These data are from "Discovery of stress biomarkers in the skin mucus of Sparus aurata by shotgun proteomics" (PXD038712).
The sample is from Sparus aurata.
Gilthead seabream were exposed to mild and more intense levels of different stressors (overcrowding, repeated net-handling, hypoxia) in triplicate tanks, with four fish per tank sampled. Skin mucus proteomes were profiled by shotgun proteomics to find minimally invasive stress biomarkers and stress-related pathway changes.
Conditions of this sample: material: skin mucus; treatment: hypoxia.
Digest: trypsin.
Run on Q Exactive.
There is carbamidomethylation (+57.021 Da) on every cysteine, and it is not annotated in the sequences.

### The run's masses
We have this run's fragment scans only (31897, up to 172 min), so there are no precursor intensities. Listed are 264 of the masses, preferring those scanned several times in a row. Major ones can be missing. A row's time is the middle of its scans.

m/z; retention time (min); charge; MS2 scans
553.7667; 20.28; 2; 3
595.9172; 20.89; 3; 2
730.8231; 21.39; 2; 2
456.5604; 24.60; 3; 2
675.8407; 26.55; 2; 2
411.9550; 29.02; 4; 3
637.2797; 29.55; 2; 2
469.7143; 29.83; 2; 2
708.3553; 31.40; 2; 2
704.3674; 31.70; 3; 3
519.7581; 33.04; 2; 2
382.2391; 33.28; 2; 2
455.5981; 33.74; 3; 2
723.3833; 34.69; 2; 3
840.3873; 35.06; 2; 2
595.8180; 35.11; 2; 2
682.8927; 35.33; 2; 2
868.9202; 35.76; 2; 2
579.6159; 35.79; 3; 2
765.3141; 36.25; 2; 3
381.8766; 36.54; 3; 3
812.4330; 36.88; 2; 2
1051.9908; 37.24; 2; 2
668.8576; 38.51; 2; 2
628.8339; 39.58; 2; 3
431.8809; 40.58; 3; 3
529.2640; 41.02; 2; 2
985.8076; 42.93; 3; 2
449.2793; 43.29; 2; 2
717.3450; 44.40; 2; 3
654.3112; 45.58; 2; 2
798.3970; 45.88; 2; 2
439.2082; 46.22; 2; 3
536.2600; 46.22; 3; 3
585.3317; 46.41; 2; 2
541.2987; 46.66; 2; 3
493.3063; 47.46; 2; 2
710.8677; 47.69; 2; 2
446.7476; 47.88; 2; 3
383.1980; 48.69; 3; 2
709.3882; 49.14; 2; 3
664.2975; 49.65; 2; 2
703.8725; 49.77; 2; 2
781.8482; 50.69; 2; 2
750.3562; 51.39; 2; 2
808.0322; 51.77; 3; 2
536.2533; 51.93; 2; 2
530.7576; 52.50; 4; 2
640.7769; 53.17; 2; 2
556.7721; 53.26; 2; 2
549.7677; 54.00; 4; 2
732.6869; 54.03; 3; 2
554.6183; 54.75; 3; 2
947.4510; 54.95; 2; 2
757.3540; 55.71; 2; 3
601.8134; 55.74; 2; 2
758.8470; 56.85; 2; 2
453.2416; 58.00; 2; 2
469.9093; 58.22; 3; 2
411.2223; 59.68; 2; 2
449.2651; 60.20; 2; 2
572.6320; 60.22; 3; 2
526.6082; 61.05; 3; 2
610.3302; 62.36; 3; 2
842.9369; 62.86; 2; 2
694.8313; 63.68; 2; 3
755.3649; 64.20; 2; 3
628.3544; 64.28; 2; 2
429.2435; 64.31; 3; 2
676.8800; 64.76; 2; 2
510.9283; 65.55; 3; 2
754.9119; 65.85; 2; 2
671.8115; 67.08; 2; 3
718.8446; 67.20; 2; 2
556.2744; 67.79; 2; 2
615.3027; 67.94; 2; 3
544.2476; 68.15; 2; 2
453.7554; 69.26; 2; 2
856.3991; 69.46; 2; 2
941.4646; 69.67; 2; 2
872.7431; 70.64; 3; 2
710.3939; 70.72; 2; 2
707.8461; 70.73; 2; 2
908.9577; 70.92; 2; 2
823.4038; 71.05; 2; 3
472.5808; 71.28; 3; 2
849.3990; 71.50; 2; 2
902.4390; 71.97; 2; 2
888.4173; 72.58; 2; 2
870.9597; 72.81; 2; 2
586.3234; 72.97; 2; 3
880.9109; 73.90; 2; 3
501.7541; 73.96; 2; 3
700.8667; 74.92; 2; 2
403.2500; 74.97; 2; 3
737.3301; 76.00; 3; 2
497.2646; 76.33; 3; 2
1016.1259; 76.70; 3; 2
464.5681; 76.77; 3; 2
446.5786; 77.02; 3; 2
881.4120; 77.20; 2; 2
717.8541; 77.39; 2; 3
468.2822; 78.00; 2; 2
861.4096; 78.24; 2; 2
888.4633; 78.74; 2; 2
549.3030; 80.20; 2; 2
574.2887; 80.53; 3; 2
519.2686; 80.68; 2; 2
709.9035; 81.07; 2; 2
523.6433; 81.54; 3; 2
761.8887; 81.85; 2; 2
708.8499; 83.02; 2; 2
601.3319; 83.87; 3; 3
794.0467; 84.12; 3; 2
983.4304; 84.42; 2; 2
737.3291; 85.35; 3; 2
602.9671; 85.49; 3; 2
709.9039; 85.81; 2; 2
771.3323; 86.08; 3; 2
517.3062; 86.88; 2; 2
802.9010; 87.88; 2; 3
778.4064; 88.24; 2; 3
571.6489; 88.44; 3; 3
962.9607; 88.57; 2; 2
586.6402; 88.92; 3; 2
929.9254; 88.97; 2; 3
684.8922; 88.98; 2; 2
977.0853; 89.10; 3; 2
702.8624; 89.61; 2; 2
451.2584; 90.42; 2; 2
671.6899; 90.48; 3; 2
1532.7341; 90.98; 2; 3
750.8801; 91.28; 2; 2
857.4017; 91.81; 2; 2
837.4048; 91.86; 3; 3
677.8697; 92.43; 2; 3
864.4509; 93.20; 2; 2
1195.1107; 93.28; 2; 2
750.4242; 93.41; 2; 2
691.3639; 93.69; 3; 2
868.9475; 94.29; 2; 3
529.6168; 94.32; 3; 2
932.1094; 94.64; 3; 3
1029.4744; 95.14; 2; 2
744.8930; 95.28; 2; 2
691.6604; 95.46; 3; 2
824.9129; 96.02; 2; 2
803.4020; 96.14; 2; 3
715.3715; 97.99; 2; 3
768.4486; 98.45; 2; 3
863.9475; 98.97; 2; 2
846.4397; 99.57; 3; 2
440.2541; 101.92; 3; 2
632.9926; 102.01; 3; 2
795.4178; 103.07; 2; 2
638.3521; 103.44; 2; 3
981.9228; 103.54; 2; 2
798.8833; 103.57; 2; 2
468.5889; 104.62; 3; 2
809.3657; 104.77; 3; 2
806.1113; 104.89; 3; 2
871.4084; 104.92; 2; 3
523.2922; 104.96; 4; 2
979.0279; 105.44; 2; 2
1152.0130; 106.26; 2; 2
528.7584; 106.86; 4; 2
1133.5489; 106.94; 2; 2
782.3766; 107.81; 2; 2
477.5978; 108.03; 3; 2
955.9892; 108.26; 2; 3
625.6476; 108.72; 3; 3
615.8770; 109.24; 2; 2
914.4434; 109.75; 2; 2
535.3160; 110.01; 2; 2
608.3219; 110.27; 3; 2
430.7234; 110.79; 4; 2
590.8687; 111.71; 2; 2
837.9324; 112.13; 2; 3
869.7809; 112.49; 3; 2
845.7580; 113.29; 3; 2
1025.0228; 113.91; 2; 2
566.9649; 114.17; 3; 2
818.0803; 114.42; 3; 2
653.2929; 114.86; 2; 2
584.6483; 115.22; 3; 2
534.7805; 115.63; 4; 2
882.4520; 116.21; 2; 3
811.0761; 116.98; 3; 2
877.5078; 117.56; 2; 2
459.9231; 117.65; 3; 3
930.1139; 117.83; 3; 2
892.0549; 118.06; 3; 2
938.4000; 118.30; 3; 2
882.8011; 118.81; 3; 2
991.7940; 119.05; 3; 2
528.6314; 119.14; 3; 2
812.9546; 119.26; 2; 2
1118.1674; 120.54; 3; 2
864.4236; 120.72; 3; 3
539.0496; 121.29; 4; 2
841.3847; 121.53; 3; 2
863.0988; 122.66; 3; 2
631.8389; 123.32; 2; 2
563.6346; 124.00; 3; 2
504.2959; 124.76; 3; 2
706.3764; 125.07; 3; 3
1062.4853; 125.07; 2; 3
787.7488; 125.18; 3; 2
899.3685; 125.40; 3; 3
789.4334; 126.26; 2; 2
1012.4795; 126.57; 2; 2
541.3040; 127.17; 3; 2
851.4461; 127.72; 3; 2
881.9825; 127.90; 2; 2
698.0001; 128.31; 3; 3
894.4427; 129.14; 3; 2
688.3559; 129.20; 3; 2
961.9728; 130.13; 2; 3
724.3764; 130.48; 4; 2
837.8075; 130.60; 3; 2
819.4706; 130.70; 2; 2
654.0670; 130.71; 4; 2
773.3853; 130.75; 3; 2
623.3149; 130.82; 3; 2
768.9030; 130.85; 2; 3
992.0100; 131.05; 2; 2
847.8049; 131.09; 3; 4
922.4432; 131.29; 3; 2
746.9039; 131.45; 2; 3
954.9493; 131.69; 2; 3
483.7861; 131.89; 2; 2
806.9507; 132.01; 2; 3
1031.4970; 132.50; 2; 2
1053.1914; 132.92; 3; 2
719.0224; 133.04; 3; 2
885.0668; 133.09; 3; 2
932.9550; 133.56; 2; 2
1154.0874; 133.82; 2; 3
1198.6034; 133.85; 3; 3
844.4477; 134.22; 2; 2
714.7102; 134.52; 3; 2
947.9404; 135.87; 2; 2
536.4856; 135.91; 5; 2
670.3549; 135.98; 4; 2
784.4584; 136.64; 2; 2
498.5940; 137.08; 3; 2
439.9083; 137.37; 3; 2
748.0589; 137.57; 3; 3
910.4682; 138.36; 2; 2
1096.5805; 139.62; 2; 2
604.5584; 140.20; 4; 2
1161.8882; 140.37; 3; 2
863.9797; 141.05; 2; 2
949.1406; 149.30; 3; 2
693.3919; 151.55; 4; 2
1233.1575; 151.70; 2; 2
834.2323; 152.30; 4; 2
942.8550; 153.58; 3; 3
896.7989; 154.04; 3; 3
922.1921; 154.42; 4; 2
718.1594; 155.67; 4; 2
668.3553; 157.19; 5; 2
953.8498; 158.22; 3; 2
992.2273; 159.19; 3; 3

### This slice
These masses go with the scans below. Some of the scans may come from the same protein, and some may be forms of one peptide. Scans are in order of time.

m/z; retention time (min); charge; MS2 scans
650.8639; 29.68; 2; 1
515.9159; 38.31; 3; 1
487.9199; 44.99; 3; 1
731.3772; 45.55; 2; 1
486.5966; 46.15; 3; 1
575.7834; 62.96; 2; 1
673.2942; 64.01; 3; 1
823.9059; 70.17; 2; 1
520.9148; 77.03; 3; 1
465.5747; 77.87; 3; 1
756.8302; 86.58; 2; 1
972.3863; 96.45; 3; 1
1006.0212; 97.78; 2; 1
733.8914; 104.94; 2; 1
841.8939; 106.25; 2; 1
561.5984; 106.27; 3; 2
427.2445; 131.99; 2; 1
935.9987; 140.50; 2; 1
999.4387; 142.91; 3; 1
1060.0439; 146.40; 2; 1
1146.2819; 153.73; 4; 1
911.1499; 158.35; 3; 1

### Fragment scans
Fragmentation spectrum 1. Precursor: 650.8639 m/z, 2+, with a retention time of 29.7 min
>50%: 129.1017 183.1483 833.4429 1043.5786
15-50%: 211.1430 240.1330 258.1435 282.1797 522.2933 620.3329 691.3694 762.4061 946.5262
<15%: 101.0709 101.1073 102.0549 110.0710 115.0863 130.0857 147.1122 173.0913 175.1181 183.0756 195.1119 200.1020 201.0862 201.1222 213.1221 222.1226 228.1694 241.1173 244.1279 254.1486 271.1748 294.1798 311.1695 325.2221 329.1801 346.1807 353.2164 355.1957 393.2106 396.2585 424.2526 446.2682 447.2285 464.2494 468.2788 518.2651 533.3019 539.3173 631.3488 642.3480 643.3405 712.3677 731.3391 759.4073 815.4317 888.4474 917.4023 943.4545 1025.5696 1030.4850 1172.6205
Matched peaks: {"175.1181": "y1 +R", "446.2682": "y4 +SAL", "533.3019": "y5 +S", "620.3329": "y6 +S", "691.3694": "y7 +A", "762.4061": "y8 +A", "833.4429": "y9 +A", "946.5262": "y10 +I", "1043.5786": "y11 +P", "522.2933": "y11(2+)", "1172.6205": "y12 +E", "258.1435": "b2 +KE", "355.1957": "b3 +P", "468.2788": "b4 +I", "539.3173": "b5 +A", "271.1748": "y2-17", "815.4317": "y9-18", "1025.5696": "y11-18", "240.1330": "b2-18", "241.1173": "b2-17", "101.1073": "a1", "642.3480": "precursor-17(2+)", "183.1483": "PI-28 internal", "211.1430": "PI internal", "282.1797": "PIA internal", "353.2164": "PIAA internal", "424.2526": "PIAAA internal", "102.0549": "Imm-E"}
Likeliest peptide: KEPIAAASSSALR [0.99]
Protein: Serotransferrin (Tf, F2YLA1)

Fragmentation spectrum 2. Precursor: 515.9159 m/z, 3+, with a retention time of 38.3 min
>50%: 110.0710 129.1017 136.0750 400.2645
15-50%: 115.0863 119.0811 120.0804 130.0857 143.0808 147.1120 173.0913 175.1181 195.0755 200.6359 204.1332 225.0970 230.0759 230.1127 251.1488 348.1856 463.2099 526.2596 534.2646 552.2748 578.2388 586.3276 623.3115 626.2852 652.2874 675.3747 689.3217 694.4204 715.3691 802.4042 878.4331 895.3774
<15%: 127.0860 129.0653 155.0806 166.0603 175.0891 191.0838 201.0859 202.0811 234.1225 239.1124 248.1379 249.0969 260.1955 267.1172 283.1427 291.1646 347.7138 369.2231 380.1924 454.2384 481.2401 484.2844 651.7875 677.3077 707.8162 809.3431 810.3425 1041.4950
Matched peaks: {"175.1181": "y1 +R", "400.2645": "y3 +PK", "200.6359": "y3(2+)", "586.3276": "y5 +AD", "715.3691": "y6 +E", "878.4331": "y7 +Y", "1041.4950": "y8 +Y", "230.1127": "b2 +TQ", "677.3077": "b11-18(2+)", "120.0804": "Imm-F", "136.0750": "Imm-Y"}
Likeliest peptide: TQQFYYEADPKR [0.99]
Protein: Alpha-1,4 glucan phosphorylase (PYGL, A0A671WEA0)
Probably mixed in: LHETAAMAAQHSMVDDGSGK, 4+, precursor 514.74. Ions: y1 147.1120, y2 204.1332, b2 251.1488, y3 291.1646, y4 348.1856, b3 380.1924, y5 463.2099, b4 481.2401, b5 552.2748, y6 578.2388, b6 623.3115, y9 895.3774

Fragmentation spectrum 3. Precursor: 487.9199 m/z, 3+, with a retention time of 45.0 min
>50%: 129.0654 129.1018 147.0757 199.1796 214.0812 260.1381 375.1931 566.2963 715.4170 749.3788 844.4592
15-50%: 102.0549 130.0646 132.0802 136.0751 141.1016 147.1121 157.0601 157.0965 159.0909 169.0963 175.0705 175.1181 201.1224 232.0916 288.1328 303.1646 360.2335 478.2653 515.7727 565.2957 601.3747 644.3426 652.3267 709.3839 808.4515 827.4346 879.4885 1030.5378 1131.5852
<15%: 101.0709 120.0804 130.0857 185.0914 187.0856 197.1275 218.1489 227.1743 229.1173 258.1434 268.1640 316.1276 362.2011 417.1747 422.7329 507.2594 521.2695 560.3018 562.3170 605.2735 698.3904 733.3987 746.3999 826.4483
Matched peaks: {"175.1181": "y1 +R", "360.2335": "y3 +GK", "601.3747": "y5 +LQ", "715.4170": "y6 +N", "844.4592": "y7 +E", "422.7329": "y7(2+)", "1030.5378": "y8 +W", "515.7727": "y8(2+)", "1131.5852": "y9 +T", "566.2963": "y9(2+)", "644.3426": "y11(2+) +GV", "175.0705": "b2 +SS", "232.0916": "b3 +G", "698.3904": "y6-17", "826.4483": "y7-18", "827.4346": "y7-17", "507.2594": "y8-17(2+)", "157.0601": "b2-18", "214.0812": "b3-18", "147.0757": "a2", "129.1018": "GV-28 internal", "157.0965": "GV internal", "201.1224": "VT internal", "258.1434": "GVT internal", "260.1381": "TW-28 internal", "288.1328": "TW internal", "316.1276": "WE internal", "417.1747": "TWE internal", "101.0709": "Imm-Q", "102.0549": "Imm-E", "159.0909": "Imm-W"}
Likeliest peptide: SSGVTWENLQGKR [0.99]
Protein: Serotransferrin (Tf, F2YLA1)
Probably mixed in: LLPSSPYAK, 2+, precursor 488.28. Ions: y1 147.1121, y2 218.1489, b2 227.1743, y4 478.2653, y5 565.2957, y6 652.3267, y7 749.3788

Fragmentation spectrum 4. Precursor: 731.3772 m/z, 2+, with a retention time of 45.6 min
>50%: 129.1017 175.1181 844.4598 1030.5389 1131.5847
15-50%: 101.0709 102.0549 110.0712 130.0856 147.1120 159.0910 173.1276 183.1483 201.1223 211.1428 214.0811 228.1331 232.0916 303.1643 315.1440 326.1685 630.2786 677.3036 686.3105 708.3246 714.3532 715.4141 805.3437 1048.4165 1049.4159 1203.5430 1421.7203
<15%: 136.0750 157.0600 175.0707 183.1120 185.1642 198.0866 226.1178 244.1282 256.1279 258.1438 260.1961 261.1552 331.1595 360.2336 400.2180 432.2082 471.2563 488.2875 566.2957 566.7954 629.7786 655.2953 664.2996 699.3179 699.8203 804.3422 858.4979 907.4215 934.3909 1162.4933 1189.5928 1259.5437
The same neutral mass as scan 3, in a different charge state. The peaks in common include scan 3's b3, y1, y3, y6, y7, y8, y9 and y9(2+).
Matched peaks: {"175.1181": "y1 +R", "360.2336": "y3 +GK", "488.2875": "y4 +Q", "715.4141": "y6 +NL", "844.4598": "y7 +E", "1030.5389": "y8 +W", "1131.5847": "y9 +T", "566.2957": "y9(2+)", "175.0707": "b2 +SS", "232.0916": "b3 +G", "331.1595": "b4 +V", "432.2082": "b5 +T", "157.0600": "b2-18", "214.0811": "b3-18", "303.1643": "a4", "226.1178": "SGV-18 internal", "244.1282": "SGV internal", "258.1438": "GVT internal", "101.0709": "Imm-Q", "102.0549": "Imm-E", "159.0910": "Imm-W", "566.7954": "y9(2+) iso1"}
Likeliest peptide: SSGVTWENLQGKR [0.99]
Protein: Serotransferrin (Tf, F2YLA1)

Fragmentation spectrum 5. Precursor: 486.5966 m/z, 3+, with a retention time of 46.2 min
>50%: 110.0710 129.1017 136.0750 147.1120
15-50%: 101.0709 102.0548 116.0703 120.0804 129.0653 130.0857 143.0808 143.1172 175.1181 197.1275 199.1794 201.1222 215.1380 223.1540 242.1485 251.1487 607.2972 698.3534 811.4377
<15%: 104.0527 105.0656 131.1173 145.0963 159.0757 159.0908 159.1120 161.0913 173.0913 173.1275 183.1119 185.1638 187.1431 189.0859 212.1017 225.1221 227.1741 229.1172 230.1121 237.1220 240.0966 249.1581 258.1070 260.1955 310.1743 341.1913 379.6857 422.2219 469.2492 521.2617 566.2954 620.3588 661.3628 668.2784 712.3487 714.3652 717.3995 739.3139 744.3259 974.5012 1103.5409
Matched peaks: {"147.1120": "y1 +K", "341.1913": "y3 +GH", "469.2492": "y4 +Q", "698.3534": "y6 +TQ", "811.4377": "y7 +I", "974.5012": "y8 +Y", "1103.5409": "y9 +E", "227.1741": "b2 +IL", "129.1017": "y1-18", "130.0857": "y1-17", "607.2972": "y10-18(2+)", "199.1794": "a2", "101.0709": "Imm-Q", "102.0548": "Imm-E", "110.0710": "Imm-H", "136.0750": "Imm-Y"}
Likeliest peptide: ILQEYITQQGHK [0.99]
Protein: Adaptor related protein complex 1 subunit mu 3 (ap1m3, A0A671XQW4)

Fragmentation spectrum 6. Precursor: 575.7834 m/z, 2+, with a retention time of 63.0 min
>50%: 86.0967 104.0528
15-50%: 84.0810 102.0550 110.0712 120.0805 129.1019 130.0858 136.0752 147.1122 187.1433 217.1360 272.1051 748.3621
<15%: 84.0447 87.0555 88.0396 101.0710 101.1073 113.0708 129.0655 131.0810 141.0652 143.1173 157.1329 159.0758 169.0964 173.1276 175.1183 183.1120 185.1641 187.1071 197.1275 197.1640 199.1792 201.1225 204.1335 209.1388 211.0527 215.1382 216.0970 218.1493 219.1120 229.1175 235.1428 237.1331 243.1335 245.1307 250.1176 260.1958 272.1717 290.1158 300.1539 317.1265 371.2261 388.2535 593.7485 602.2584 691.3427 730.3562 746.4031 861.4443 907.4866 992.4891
Matched peaks: {"147.1122": "y1 +K", "260.1958": "y2 +I", "388.2535": "y3 +Q", "691.3427": "y6 +DGM", "748.3621": "y7 +G", "861.4443": "y8 +I", "992.4891": "y9 +M", "159.0758": "b2 +GT", "290.1158": "b3 +M", "129.1019": "y1-18", "130.0858": "y1-17", "371.2261": "y3-17", "730.3562": "y7-18", "141.0652": "b2-18", "272.1051": "b3-18", "131.0810": "a2", "217.1360": "MI-28 internal", "245.1307": "MI internal", "317.1265": "GMQ internal", "84.0447": "Imm-Q-17", "84.0810": "Imm-K-17", "86.0967": "Imm-L/I", "88.0396": "Imm-D", "101.0710": "Imm-Q", "101.1073": "Imm-K", "104.0528": "Imm-M"}
Likeliest peptide: GTMIGDGMQIK [0.99]
Protein: TIP41-like protein (TIPRL, A0A671TTM7)

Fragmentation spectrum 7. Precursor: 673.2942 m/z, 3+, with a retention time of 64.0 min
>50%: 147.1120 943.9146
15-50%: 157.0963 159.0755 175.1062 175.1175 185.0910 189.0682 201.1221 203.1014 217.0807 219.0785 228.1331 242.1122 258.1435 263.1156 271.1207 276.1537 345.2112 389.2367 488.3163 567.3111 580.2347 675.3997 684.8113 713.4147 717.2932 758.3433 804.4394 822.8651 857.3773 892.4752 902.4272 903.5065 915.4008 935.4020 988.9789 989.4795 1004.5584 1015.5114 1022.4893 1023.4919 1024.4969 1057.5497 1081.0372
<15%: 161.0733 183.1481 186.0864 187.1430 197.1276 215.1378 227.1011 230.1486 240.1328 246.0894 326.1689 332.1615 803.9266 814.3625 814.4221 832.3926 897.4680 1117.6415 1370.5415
Matched peaks: {"147.1120": "y1 +K", "276.1537": "y2 +E", "389.2367": "y3 +L", "684.8113": "y10(2+)", "758.3433": "y11(2+) +F", "822.8651": "y12(2+) +E", "915.4008": "y14(2+) +GQ", "943.9146": "y15(2+) +G", "189.0682": "b2 +MG", "246.0894": "b3 +G", "258.1435": "y2-18", "935.4020": "y15-17(2+)", "161.0733": "a2"}
Likeliest peptide: MGGQEFCDRYQEQLEK [0.99]
Protein: Atlastin 3 (ATL3, A0A671UMT4)

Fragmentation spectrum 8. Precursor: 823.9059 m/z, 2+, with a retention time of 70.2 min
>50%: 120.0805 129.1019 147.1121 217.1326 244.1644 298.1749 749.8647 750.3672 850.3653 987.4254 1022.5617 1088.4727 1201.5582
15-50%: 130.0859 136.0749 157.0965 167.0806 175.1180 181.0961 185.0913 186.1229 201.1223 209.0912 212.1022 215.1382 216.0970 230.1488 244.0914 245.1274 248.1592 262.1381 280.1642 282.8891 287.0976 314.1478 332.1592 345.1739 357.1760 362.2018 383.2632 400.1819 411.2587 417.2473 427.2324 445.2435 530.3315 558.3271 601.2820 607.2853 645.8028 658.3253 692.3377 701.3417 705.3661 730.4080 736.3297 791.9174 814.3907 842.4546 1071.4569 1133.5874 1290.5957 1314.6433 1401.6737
Matched peaks: none
Likeliest peptide: not identified

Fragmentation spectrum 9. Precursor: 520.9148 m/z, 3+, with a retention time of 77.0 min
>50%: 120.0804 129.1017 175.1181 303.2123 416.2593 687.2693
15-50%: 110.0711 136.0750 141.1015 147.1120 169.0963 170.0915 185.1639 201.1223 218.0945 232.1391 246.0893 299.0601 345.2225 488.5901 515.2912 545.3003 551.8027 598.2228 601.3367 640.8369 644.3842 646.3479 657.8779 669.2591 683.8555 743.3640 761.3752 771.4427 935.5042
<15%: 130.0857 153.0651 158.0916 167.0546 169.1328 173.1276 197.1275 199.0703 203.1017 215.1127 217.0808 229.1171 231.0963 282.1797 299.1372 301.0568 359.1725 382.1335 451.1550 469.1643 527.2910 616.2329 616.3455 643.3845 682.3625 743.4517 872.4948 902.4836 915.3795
Matched peaks: {"175.1181": "y1 +R", "232.1391": "y2 +G", "345.2225": "y3 +L", "416.2593": "y4 +A", "545.3003": "y5 +E", "646.3479": "y6 +T", "761.3752": "y7 +D", "382.1335": "b3 +EDH", "469.1643": "b4 +S", "616.2329": "b5 +F", "687.2693": "b6 +A", "915.3795": "b8 +LD", "158.0916": "y1-17", "215.1127": "y2-17", "527.2910": "y5-18", "743.3640": "y7-18", "451.1550": "b4-18", "598.2228": "b5-18", "669.2591": "b6-18", "217.0808": "a2", "201.1223": "LD-28 internal", "203.1017": "TE-28 internal", "229.1171": "LD internal", "231.0963": "TE internal", "110.0711": "Imm-H", "120.0804": "Imm-F"}
Likeliest peptide: EDHSFALDTEALGR [0.99]
Protein: Atlastin 3 (ATL3, A0A671UMT4)
Probably mixed in: NMLVSLMQKPDKR, 3+, precursor 520.62. Ions: b2 246.0893, y2 303.2123, b3 359.1725, y4 515.2912, y5 643.3845, y6 771.4427, y7 902.4836

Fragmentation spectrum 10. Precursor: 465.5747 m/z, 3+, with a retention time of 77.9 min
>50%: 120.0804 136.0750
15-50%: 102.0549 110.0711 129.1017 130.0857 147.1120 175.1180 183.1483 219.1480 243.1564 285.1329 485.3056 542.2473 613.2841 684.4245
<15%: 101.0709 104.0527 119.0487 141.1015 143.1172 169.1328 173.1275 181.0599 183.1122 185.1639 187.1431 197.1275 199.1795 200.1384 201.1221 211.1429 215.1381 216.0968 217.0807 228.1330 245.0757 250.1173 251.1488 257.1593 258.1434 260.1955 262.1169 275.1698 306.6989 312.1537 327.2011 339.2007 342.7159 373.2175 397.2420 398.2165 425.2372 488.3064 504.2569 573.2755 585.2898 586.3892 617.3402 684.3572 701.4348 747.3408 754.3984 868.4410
Matched peaks: {"147.1120": "y1 +K", "275.1698": "y2 +Q", "485.3056": "y4 +PI", "243.1564": "y4(2+)", "285.1329": "b2 +FH", "398.2165": "b3 +L", "747.3408": "b6 +YEG", "129.1017": "y1-18", "130.0857": "y1-17", "257.1593": "y2-18", "258.1434": "y2-17", "339.2007": "PIQ internal", "101.0709": "Imm-Q", "102.0549": "Imm-E", "110.0711": "Imm-H", "120.0804": "Imm-F", "136.0750": "Imm-Y"}
Likeliest peptide: FHLYEGYPIQK [0.99]
Protein: Purine nucleoside phosphorylase (PNP, A0A671VH42)
Probably mixed in: RCPGAAVPVDLLK, 3+, precursor 465.93. Ions: y2 260.1955, y4 488.3064, b5 542.2473, b6 613.2841, y6 684.4245

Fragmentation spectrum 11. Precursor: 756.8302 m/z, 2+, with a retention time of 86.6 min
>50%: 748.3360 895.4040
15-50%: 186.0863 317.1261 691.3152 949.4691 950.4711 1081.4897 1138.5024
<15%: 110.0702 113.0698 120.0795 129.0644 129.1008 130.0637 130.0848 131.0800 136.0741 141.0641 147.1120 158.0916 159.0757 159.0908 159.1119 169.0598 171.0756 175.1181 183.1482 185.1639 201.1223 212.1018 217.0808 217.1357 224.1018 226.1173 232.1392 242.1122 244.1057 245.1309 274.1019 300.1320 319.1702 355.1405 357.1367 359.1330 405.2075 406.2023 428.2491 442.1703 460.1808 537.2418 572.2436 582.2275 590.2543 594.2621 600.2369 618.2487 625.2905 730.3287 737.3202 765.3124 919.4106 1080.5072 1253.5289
Matched peaks: {"175.1181": "y1 +R", "232.1392": "y2 +G", "319.1702": "y3 +S", "406.2023": "y4 +S", "537.2418": "y5 +M", "594.2621": "y6 +G", "691.3152": "y7 +P", "748.3360": "y8 +G", "895.4040": "y9 +F", "1081.4897": "y10 +W", "1138.5024": "y11 +G", "1253.5289": "y12 +D", "159.0757": "b2 +AS", "618.2487": "b6", "765.3124": "b7 +F", "158.0916": "y1-17", "730.3287": "y8-18", "141.0641": "b2-18", "242.1122": "b3-18", "357.1367": "b4-18", "600.2369": "b6-18", "131.0800": "a2", "590.2543": "a6", "737.3202": "a7", "212.1018": "GPG internal", "217.0808": "TD internal", "244.1057": "GW internal", "274.1019": "TDG internal", "359.1330": "DGW internal", "460.1808": "TDGW internal", "120.0795": "Imm-F", "159.0908": "Imm-W"}
Likeliest peptide: ASTDGWFGPGMSSGR [0.99]
Protein: Superoxide dismutase copper/zinc binding domain-containing protein (A0A671W5F9)
Probably mixed in: GQMLMPNIGYGSNK, 2+, precursor 755.36. Ions: y1 147.1120, b2 186.0863, b3 317.1261, y4 405.2075, y6 625.2905, y9 949.4691, y10 1080.5072

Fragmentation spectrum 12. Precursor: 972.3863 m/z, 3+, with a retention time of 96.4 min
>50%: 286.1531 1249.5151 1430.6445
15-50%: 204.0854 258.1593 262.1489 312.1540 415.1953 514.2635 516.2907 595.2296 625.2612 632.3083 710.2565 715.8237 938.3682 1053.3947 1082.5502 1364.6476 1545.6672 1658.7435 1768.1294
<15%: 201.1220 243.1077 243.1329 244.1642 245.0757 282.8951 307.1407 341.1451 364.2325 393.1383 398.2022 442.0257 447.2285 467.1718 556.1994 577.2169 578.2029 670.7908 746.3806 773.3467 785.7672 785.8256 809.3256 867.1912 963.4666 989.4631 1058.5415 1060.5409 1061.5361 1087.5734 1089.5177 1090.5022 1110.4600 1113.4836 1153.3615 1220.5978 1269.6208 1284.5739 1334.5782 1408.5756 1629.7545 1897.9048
Matched peaks: none
Likeliest peptide: unknown

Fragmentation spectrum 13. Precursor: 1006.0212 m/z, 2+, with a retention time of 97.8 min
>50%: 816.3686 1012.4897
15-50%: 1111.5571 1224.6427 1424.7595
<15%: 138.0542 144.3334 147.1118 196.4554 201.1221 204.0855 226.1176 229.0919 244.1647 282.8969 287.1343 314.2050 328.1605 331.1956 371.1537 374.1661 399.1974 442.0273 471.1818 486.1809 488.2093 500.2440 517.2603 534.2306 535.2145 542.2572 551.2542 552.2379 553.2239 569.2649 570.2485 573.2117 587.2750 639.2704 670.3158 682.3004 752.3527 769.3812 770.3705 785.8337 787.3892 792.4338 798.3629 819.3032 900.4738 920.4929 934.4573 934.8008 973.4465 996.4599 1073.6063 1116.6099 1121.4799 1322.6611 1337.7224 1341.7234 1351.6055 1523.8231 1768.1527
Matched peaks: {"147.1118": "y1 +K", "244.1647": "y2 +P", "331.1956": "y3 +S", "517.2603": "y5 +AD", "816.3686": "y8 +PSD", "1012.4897": "y10 +PV", "1111.5571": "y11 +V", "1224.6427": "y12 +L", "1337.7224": "y13 +I", "1424.7595": "y14 +S", "1523.8231": "y15 +V", "374.1661": "b4", "488.2093": "b5 +N", "587.2750": "b6 +V", "787.3892": "b8 +SI", "900.4738": "b9 +L", "798.3629": "y8-18", "471.1818": "b5-17", "569.2649": "b6-18", "570.2485": "b6-17", "769.3812": "b8-18", "770.3705": "b8-17", "201.1221": "SI internal", "229.0919": "NN internal", "287.1343": "TAN internal", "314.2050": "SIL internal", "328.1605": "NNV internal", "371.1537": "PSDA internal", "399.1974": "ANNV internal", "486.1809": "PSDAD internal", "573.2117": "PSDADS internal"}
Likeliest peptide: STANNVSILVPVPSDADSPK [0.99]
Protein: Adaptor related protein complex 1 subunit mu 3 (ap1m3, A0A671XQW4)

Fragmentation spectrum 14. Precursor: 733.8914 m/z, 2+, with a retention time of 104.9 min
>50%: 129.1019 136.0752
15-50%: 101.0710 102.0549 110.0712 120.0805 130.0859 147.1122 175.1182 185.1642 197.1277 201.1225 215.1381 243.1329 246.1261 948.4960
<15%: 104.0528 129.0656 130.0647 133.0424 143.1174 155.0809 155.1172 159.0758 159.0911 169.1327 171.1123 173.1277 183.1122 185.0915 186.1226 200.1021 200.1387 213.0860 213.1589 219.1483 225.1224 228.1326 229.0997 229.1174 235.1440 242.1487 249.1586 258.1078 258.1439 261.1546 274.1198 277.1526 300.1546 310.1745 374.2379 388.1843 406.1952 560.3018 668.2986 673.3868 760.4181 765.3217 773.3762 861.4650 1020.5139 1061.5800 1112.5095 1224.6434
Matched peaks: {"147.1122": "y1 +K", "261.1546": "y2 +N", "374.2379": "y3 +L", "560.3018": "y5 +GE", "673.3868": "y6 +L", "760.4181": "y7 +S", "861.4650": "y8 +T", "948.4960": "y9 +S", "1061.5800": "y10 +L", "1224.6434": "y11 +Y", "243.1329": "b2 +EL", "406.1952": "b3 +Y", "129.1019": "y1-18", "130.0859": "y1-17", "225.1224": "b2-18", "388.1843": "b3-18", "102.0549": "a1", "215.1381": "a2", "143.1174": "LG-28 internal", "171.1123": "LG internal", "173.1277": "LS-28 internal", "183.1122": "LS-18 internal", "200.1387": "LN-28 internal", "201.1225": "LS internal", "228.1326": "LN internal", "249.1586": "LY-28 internal", "258.1439": "SLG internal", "277.1526": "LY internal", "300.1546": "LGE internal", "136.0752": "Imm-Y"}
Likeliest peptide: ELYLSTSLGELNK [0.99]
Protein: Ubiquitin carboxyl-terminal hydrolase 8 (USP8, A0A671Y1Z4)

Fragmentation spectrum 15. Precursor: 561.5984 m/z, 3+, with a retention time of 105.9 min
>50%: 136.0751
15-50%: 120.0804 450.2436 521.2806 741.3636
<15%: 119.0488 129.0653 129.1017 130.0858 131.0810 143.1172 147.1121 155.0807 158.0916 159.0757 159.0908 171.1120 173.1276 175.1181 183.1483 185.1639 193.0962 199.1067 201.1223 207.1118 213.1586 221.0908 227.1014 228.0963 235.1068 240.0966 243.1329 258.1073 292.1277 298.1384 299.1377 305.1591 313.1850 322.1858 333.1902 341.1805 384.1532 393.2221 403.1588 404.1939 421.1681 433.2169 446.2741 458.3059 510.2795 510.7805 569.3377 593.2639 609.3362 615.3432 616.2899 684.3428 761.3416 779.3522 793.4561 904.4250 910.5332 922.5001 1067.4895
Matched peaks: {"175.1181": "y1 +R", "322.1858": "y2 +F", "393.2221": "y3 +A", "450.2436": "y4 +G", "521.2806": "y5 +A", "684.3428": "y6 +Y", "741.3636": "y7 +G", "904.4250": "y8 +Y", "1067.4895": "y9 +Y", "159.0757": "b2 +AS", "616.2899": "b6", "779.3522": "b7 +Y", "158.0916": "y1-17", "305.1591": "y2-17", "433.2169": "y4-17", "228.0963": "b3-18", "341.1805": "b4-18", "761.3416": "b7-18", "131.0810": "a2", "129.0653": "AG internal", "173.1276": "SI-28 internal", "193.0962": "YG-28 internal", "201.1223": "SI internal", "207.1118": "YA-28 internal", "221.0908": "YG internal", "235.1068": "YA internal", "240.0966": "EQ-18 internal", "243.1329": "IE internal", "258.1073": "EQ internal", "292.1277": "QY internal", "384.1532": "YYG internal", "403.1588": "EQY-18 internal", "421.1681": "EQY internal", "120.0804": "Imm-F", "136.0751": "Imm-Y"}
Likeliest peptide: ASSIEQYYGYAGAFR [0.99]
Protein: Serotransferrin (Tf, F2YLA1)

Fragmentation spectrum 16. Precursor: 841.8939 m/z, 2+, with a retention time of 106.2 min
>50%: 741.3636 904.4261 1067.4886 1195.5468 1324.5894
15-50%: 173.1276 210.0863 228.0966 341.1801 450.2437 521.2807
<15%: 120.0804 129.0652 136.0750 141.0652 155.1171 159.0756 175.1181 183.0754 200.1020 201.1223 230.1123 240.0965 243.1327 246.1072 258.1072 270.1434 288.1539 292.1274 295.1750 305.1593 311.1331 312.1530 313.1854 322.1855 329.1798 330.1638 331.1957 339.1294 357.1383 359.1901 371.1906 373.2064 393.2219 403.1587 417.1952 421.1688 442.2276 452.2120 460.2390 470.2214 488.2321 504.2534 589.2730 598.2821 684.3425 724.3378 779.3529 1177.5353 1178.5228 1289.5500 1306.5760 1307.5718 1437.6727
The same neutral mass as scan 15, in a different charge state and at about the same time. Shared peaks include that scan's y2, y3, y4, y5, y6, y7, y8 and y9.
Matched peaks: {"175.1181": "y1 +R", "322.1855": "y2 +F", "393.2219": "y3 +A", "450.2437": "y4 +G", "521.2807": "y5 +A", "684.3425": "y6 +Y", "741.3636": "y7 +G", "904.4261": "y8 +Y", "1067.4886": "y9 +Y", "1195.5468": "y10 +Q", "598.2821": "y10(2+)", "1324.5894": "y11 +E", "1437.6727": "y12 +I", "159.0756": "b2 +AS", "246.1072": "b3 +S", "359.1901": "b4 +I", "488.2321": "b5 +E", "779.3529": "b7 +QY", "305.1593": "y2-17", "504.2534": "y5-17", "724.3378": "y7-17", "1178.5228": "y10-17", "1306.5760": "y11-18", "1307.5718": "y11-17", "141.0652": "b2-18", "228.0966": "b3-18", "341.1801": "b4-18", "470.2214": "b5-18", "331.1957": "a4", "460.2390": "a5", "129.0652": "AG internal", "173.1276": "SI-28 internal", "200.1020": "AGA internal", "201.1223": "SI internal", "230.1123": "EQ-28 internal", "240.0965": "EQ-18 internal", "243.1327": "IE internal", "258.1072": "EQ internal", "270.1434": "SSI-18 internal", "288.1539": "SSI internal", "292.1274": "QY internal", "312.1530": "SIE-18 internal", "330.1638": "SIE internal", "371.1906": "IEQ internal", "403.1587": "EQY-18 internal", "417.1952": "SSIE internal", "421.1688": "EQY internal", "120.0804": "Imm-F", "136.0750": "Imm-Y"}
Likeliest peptide: ASSIEQYYGYAGAFR [0.99]
Protein: Serotransferrin (Tf, F2YLA1)

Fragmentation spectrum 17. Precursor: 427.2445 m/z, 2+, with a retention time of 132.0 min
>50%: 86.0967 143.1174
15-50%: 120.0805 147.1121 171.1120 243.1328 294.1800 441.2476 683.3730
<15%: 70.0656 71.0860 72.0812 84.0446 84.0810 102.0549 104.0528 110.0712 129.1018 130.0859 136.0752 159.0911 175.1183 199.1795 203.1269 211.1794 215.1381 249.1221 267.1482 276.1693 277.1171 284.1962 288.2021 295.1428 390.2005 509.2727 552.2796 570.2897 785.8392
Matched peaks: {"147.1121": "y1 +K", "294.1800": "y2 +F", "441.2476": "y3 +F", "570.2897": "y4 +E", "683.3730": "y5 +L", "171.1120": "b2 +GL", "284.1962": "b3 +L", "129.1018": "y1-18", "130.0859": "y1-17", "276.1693": "y2-18", "552.2796": "y4-18", "143.1174": "a2", "215.1381": "LE-28 internal", "243.1328": "LE internal", "249.1221": "EF-28 internal", "267.1482": "FF-28 internal", "277.1171": "EF internal", "295.1428": "FF internal", "390.2005": "LEF internal", "84.0446": "Imm-E-18", "84.0810": "Imm-K-17", "86.0967": "Imm-L/I", "102.0549": "Imm-E", "120.0805": "Imm-F"}
Likeliest peptide: GLLEFFK [0.99]
Protein: Atlastin 3 (ATL3, A0A671UMT4)

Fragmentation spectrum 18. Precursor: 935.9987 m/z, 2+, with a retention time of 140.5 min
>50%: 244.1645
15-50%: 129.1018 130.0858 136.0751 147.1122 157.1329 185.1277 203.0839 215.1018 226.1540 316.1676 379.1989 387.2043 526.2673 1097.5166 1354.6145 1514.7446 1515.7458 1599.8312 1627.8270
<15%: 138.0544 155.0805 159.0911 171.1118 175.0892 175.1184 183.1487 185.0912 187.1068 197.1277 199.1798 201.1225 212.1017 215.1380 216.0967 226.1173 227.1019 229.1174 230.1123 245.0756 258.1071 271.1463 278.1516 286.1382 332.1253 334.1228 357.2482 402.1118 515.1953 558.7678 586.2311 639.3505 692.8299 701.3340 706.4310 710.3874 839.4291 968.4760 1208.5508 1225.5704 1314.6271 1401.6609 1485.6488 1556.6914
Matched peaks: {"147.1122": "y1 +K", "244.1645": "y2 +P", "357.2482": "y3 +I", "215.1018": "b2 +DV", "286.1382": "b3 +A", "1314.6271": "b11", "1401.6609": "b12 +S", "701.3340": "b12(2+)", "1514.7446": "b13 +L", "1627.8270": "b14 +I", "129.1018": "y1-18", "130.0858": "y1-17", "226.1540": "y2-18", "187.1068": "a2", "1599.8312": "a14", "1515.7458": "b13 iso1"}
Likeliest peptide: DVAPEFREQLESLIPK [0.90]
Protein: Atlastin 3 (ATL3, A0A671UMT4)

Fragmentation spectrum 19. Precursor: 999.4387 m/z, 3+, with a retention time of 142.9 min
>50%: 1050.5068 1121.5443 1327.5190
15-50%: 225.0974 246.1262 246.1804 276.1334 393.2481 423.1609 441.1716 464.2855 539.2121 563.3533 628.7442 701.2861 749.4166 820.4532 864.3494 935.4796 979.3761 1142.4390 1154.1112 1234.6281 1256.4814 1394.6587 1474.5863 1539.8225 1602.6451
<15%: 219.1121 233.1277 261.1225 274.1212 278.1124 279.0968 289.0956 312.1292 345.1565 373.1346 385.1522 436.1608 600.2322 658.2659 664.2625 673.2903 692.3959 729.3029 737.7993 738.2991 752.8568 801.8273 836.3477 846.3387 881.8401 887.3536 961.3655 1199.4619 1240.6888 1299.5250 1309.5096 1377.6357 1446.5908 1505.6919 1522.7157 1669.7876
Matched peaks: {"246.1804": "y2 +VK", "393.2481": "y3 +F", "464.2855": "y4 +A", "563.3533": "y5 +V", "692.3959": "y6 +E", "749.4166": "y7 +G", "820.4532": "y8 +A", "935.4796": "y9 +D", "1050.5068": "y10 +D", "1121.5443": "y11 +A", "1234.6281": "y12 +L", "1394.6587": "y13 +C", "1522.7157": "y14 +Q", "1669.7876": "y15 +F", "225.0974": "b2 +SH", "312.1292": "b3 +S", "441.1716": "b4 +E", "701.2861": "b6 +PY", "864.3494": "b7 +Y", "979.3761": "b8 +D", "1142.4390": "b9 +Y", "1199.4619": "b10 +G", "600.2322": "b10(2+)", "1256.4814": "b11 +G", "628.7442": "b11(2+)", "1327.5190": "b12 +A", "664.2625": "b12(2+)", "1474.5863": "b13 +F", "737.7993": "b13(2+)", "1602.6451": "b14 +Q", "801.8273": "b14(2+)", "881.8401": "b15(2+) +C", "1377.6357": "y13-17", "1505.6919": "y14-17", "752.8568": "y14-18(2+)", "423.1609": "b4-18", "846.3387": "b7-18", "961.3655": "b8-18", "1309.5096": "b12-18", "673.2903": "a6", "1299.5250": "a12", "1446.5908": "a13", "219.1121": "AF internal", "233.1277": "PY-28 internal", "246.1262": "CL-28 internal", "261.1225": "PY internal", "274.1212": "CL internal", "276.1334": "FQ internal", "278.1124": "YGG internal", "279.0968": "YD internal", "289.0956": "QC internal", "345.1565": "CLA internal", "373.1346": "ADDA internal", "436.1608": "FQC internal", "539.2121": "PYYD internal", "738.2991": "b13(2+) iso1"}
Likeliest peptide: SHSEPYYDYGGAFQCLADDAGEVAFVK [0.99]
Protein: Serotransferrin (Tf, F2YLA1)

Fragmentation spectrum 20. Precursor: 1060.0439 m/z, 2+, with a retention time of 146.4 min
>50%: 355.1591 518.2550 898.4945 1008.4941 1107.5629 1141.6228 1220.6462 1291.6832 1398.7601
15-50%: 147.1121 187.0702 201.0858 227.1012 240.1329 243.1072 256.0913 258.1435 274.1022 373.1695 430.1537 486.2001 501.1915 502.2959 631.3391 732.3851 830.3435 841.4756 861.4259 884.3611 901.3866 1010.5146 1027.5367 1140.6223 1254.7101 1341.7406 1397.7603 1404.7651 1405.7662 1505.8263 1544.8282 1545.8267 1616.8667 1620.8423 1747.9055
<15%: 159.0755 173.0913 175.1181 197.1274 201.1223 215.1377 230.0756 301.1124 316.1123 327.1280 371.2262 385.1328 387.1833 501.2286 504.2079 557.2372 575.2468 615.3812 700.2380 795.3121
Matched peaks: {"147.1121": "y1 +K", "502.2959": "y4 +NQL", "615.3812": "y5 +L", "841.4756": "y7 +PE", "898.4945": "y8 +G", "1027.5367": "y9 +E", "1140.6223": "y10 +L", "1397.7603": "y13 +GSI", "1544.8282": "y14 +F", "187.0702": "b2 +DA", "274.1022": "b3 +S", "373.1695": "b4 +V", "504.2079": "b5 +M", "575.2468": "b6 +A", "371.2262": "y3-17", "1010.5146": "y9-17", "256.0913": "b3-18", "355.1591": "b4-18", "486.2001": "b5-18", "557.2372": "b6-18", "159.0755": "a2", "240.1329": "ASV-18 internal", "258.1435": "ASV internal"}
Likeliest peptide: DASVMAFGSILEGPELNQLK [0.99]
Protein: Karyopherin (importin) beta 1 (KPNB1, A0A671W3J0)

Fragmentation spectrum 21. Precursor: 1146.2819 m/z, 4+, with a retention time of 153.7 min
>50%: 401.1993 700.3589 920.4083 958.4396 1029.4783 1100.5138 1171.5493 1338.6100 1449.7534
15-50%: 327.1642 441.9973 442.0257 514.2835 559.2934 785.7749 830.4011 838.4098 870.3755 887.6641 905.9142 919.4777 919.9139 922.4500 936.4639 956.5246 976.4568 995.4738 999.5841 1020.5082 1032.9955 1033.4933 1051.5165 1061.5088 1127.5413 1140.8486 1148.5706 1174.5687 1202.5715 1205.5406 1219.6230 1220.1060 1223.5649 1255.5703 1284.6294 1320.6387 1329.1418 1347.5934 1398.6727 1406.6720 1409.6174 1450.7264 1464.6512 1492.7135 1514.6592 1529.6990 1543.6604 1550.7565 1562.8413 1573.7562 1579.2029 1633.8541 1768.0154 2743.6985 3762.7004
Matched peaks: none
Likeliest peptide: none found

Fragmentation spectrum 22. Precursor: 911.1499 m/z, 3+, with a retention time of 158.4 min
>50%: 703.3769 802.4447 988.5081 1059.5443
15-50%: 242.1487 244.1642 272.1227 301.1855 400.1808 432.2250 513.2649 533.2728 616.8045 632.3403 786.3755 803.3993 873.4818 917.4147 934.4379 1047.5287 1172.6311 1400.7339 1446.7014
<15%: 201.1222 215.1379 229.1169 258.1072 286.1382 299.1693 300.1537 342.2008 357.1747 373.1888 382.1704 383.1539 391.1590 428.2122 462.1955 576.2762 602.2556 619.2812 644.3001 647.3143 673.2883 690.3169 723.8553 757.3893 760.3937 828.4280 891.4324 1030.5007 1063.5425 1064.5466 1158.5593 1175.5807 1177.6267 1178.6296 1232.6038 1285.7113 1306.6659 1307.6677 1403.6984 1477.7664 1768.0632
Matched peaks: none
Likeliest peptide: no confident match

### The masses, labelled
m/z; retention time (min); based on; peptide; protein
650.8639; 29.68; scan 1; KEPIAAASSSALR; Serotransferrin (F2YLA1)
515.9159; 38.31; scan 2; TQQFYYEADPKR; PYGL
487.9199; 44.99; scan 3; SSGVTWENLQGKR; Serotransferrin (F2YLA1)
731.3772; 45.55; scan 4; SSGVTWENLQGKR; Serotransferrin (F2YLA1)
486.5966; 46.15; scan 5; ILQEYITQQGHK; ap1m3
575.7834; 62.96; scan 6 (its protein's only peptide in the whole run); GTMIGDGMQIK; TIPRL (rests on one peptide)
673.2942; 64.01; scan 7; MGGQEFCDRYQEQLEK; ATL3
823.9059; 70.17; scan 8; unlabelled; -
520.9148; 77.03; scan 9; EDHSFALDTEALGR; ATL3
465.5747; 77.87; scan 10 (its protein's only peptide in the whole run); FHLYEGYPIQK; PNP (rests on one peptide)
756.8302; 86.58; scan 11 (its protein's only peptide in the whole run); ASTDGWFGPGMSSGR; Superoxide dismutase copper/zinc binding domain-containing protein (A0A671W5F9) (rests on one peptide)
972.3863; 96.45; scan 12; unlabelled; -
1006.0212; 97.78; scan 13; STANNVSILVPVPSDADSPK; ap1m3
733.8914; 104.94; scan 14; ELYLSTSLGELNK; USP8
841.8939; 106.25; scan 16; ASSIEQYYGYAGAFR; Serotransferrin (F2YLA1)
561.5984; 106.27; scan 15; ASSIEQYYGYAGAFR; Serotransferrin (F2YLA1)
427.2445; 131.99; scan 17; GLLEFFK; ATL3
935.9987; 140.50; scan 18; DVAPEFREQLESLIPK; ATL3
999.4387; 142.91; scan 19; SHSEPYYDYGGAFQCLADDAGEVAFVK; Serotransferrin (F2YLA1)
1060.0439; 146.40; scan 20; DASVMAFGSILEGPELNQLK; KPNB1
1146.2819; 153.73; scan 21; unlabelled; -
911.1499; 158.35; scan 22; unlabelled; -

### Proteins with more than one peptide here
- Scans 1, 3, 4, 15, 16 and 19: 4 peptides of Serotransferrin (Tf, F2YLA1). These scans cover residues 192-218, 329-341, 438-450 and 515-529 of its 691 residues.
- Scans 5 and 13: 2 peptides of Adaptor related protein complex 1 subunit mu 3 (ap1m3, A0A671XQW4). These scans cover residues 130-141 and 305-324 of its 423 residues.
- Scans 7, 9, 17 and 18: 4 peptides of Atlastin 3 (ATL3, A0A671UMT4). These scans cover residues 24-37, 270-285, 306-312 and 390-405 of its 535 residues.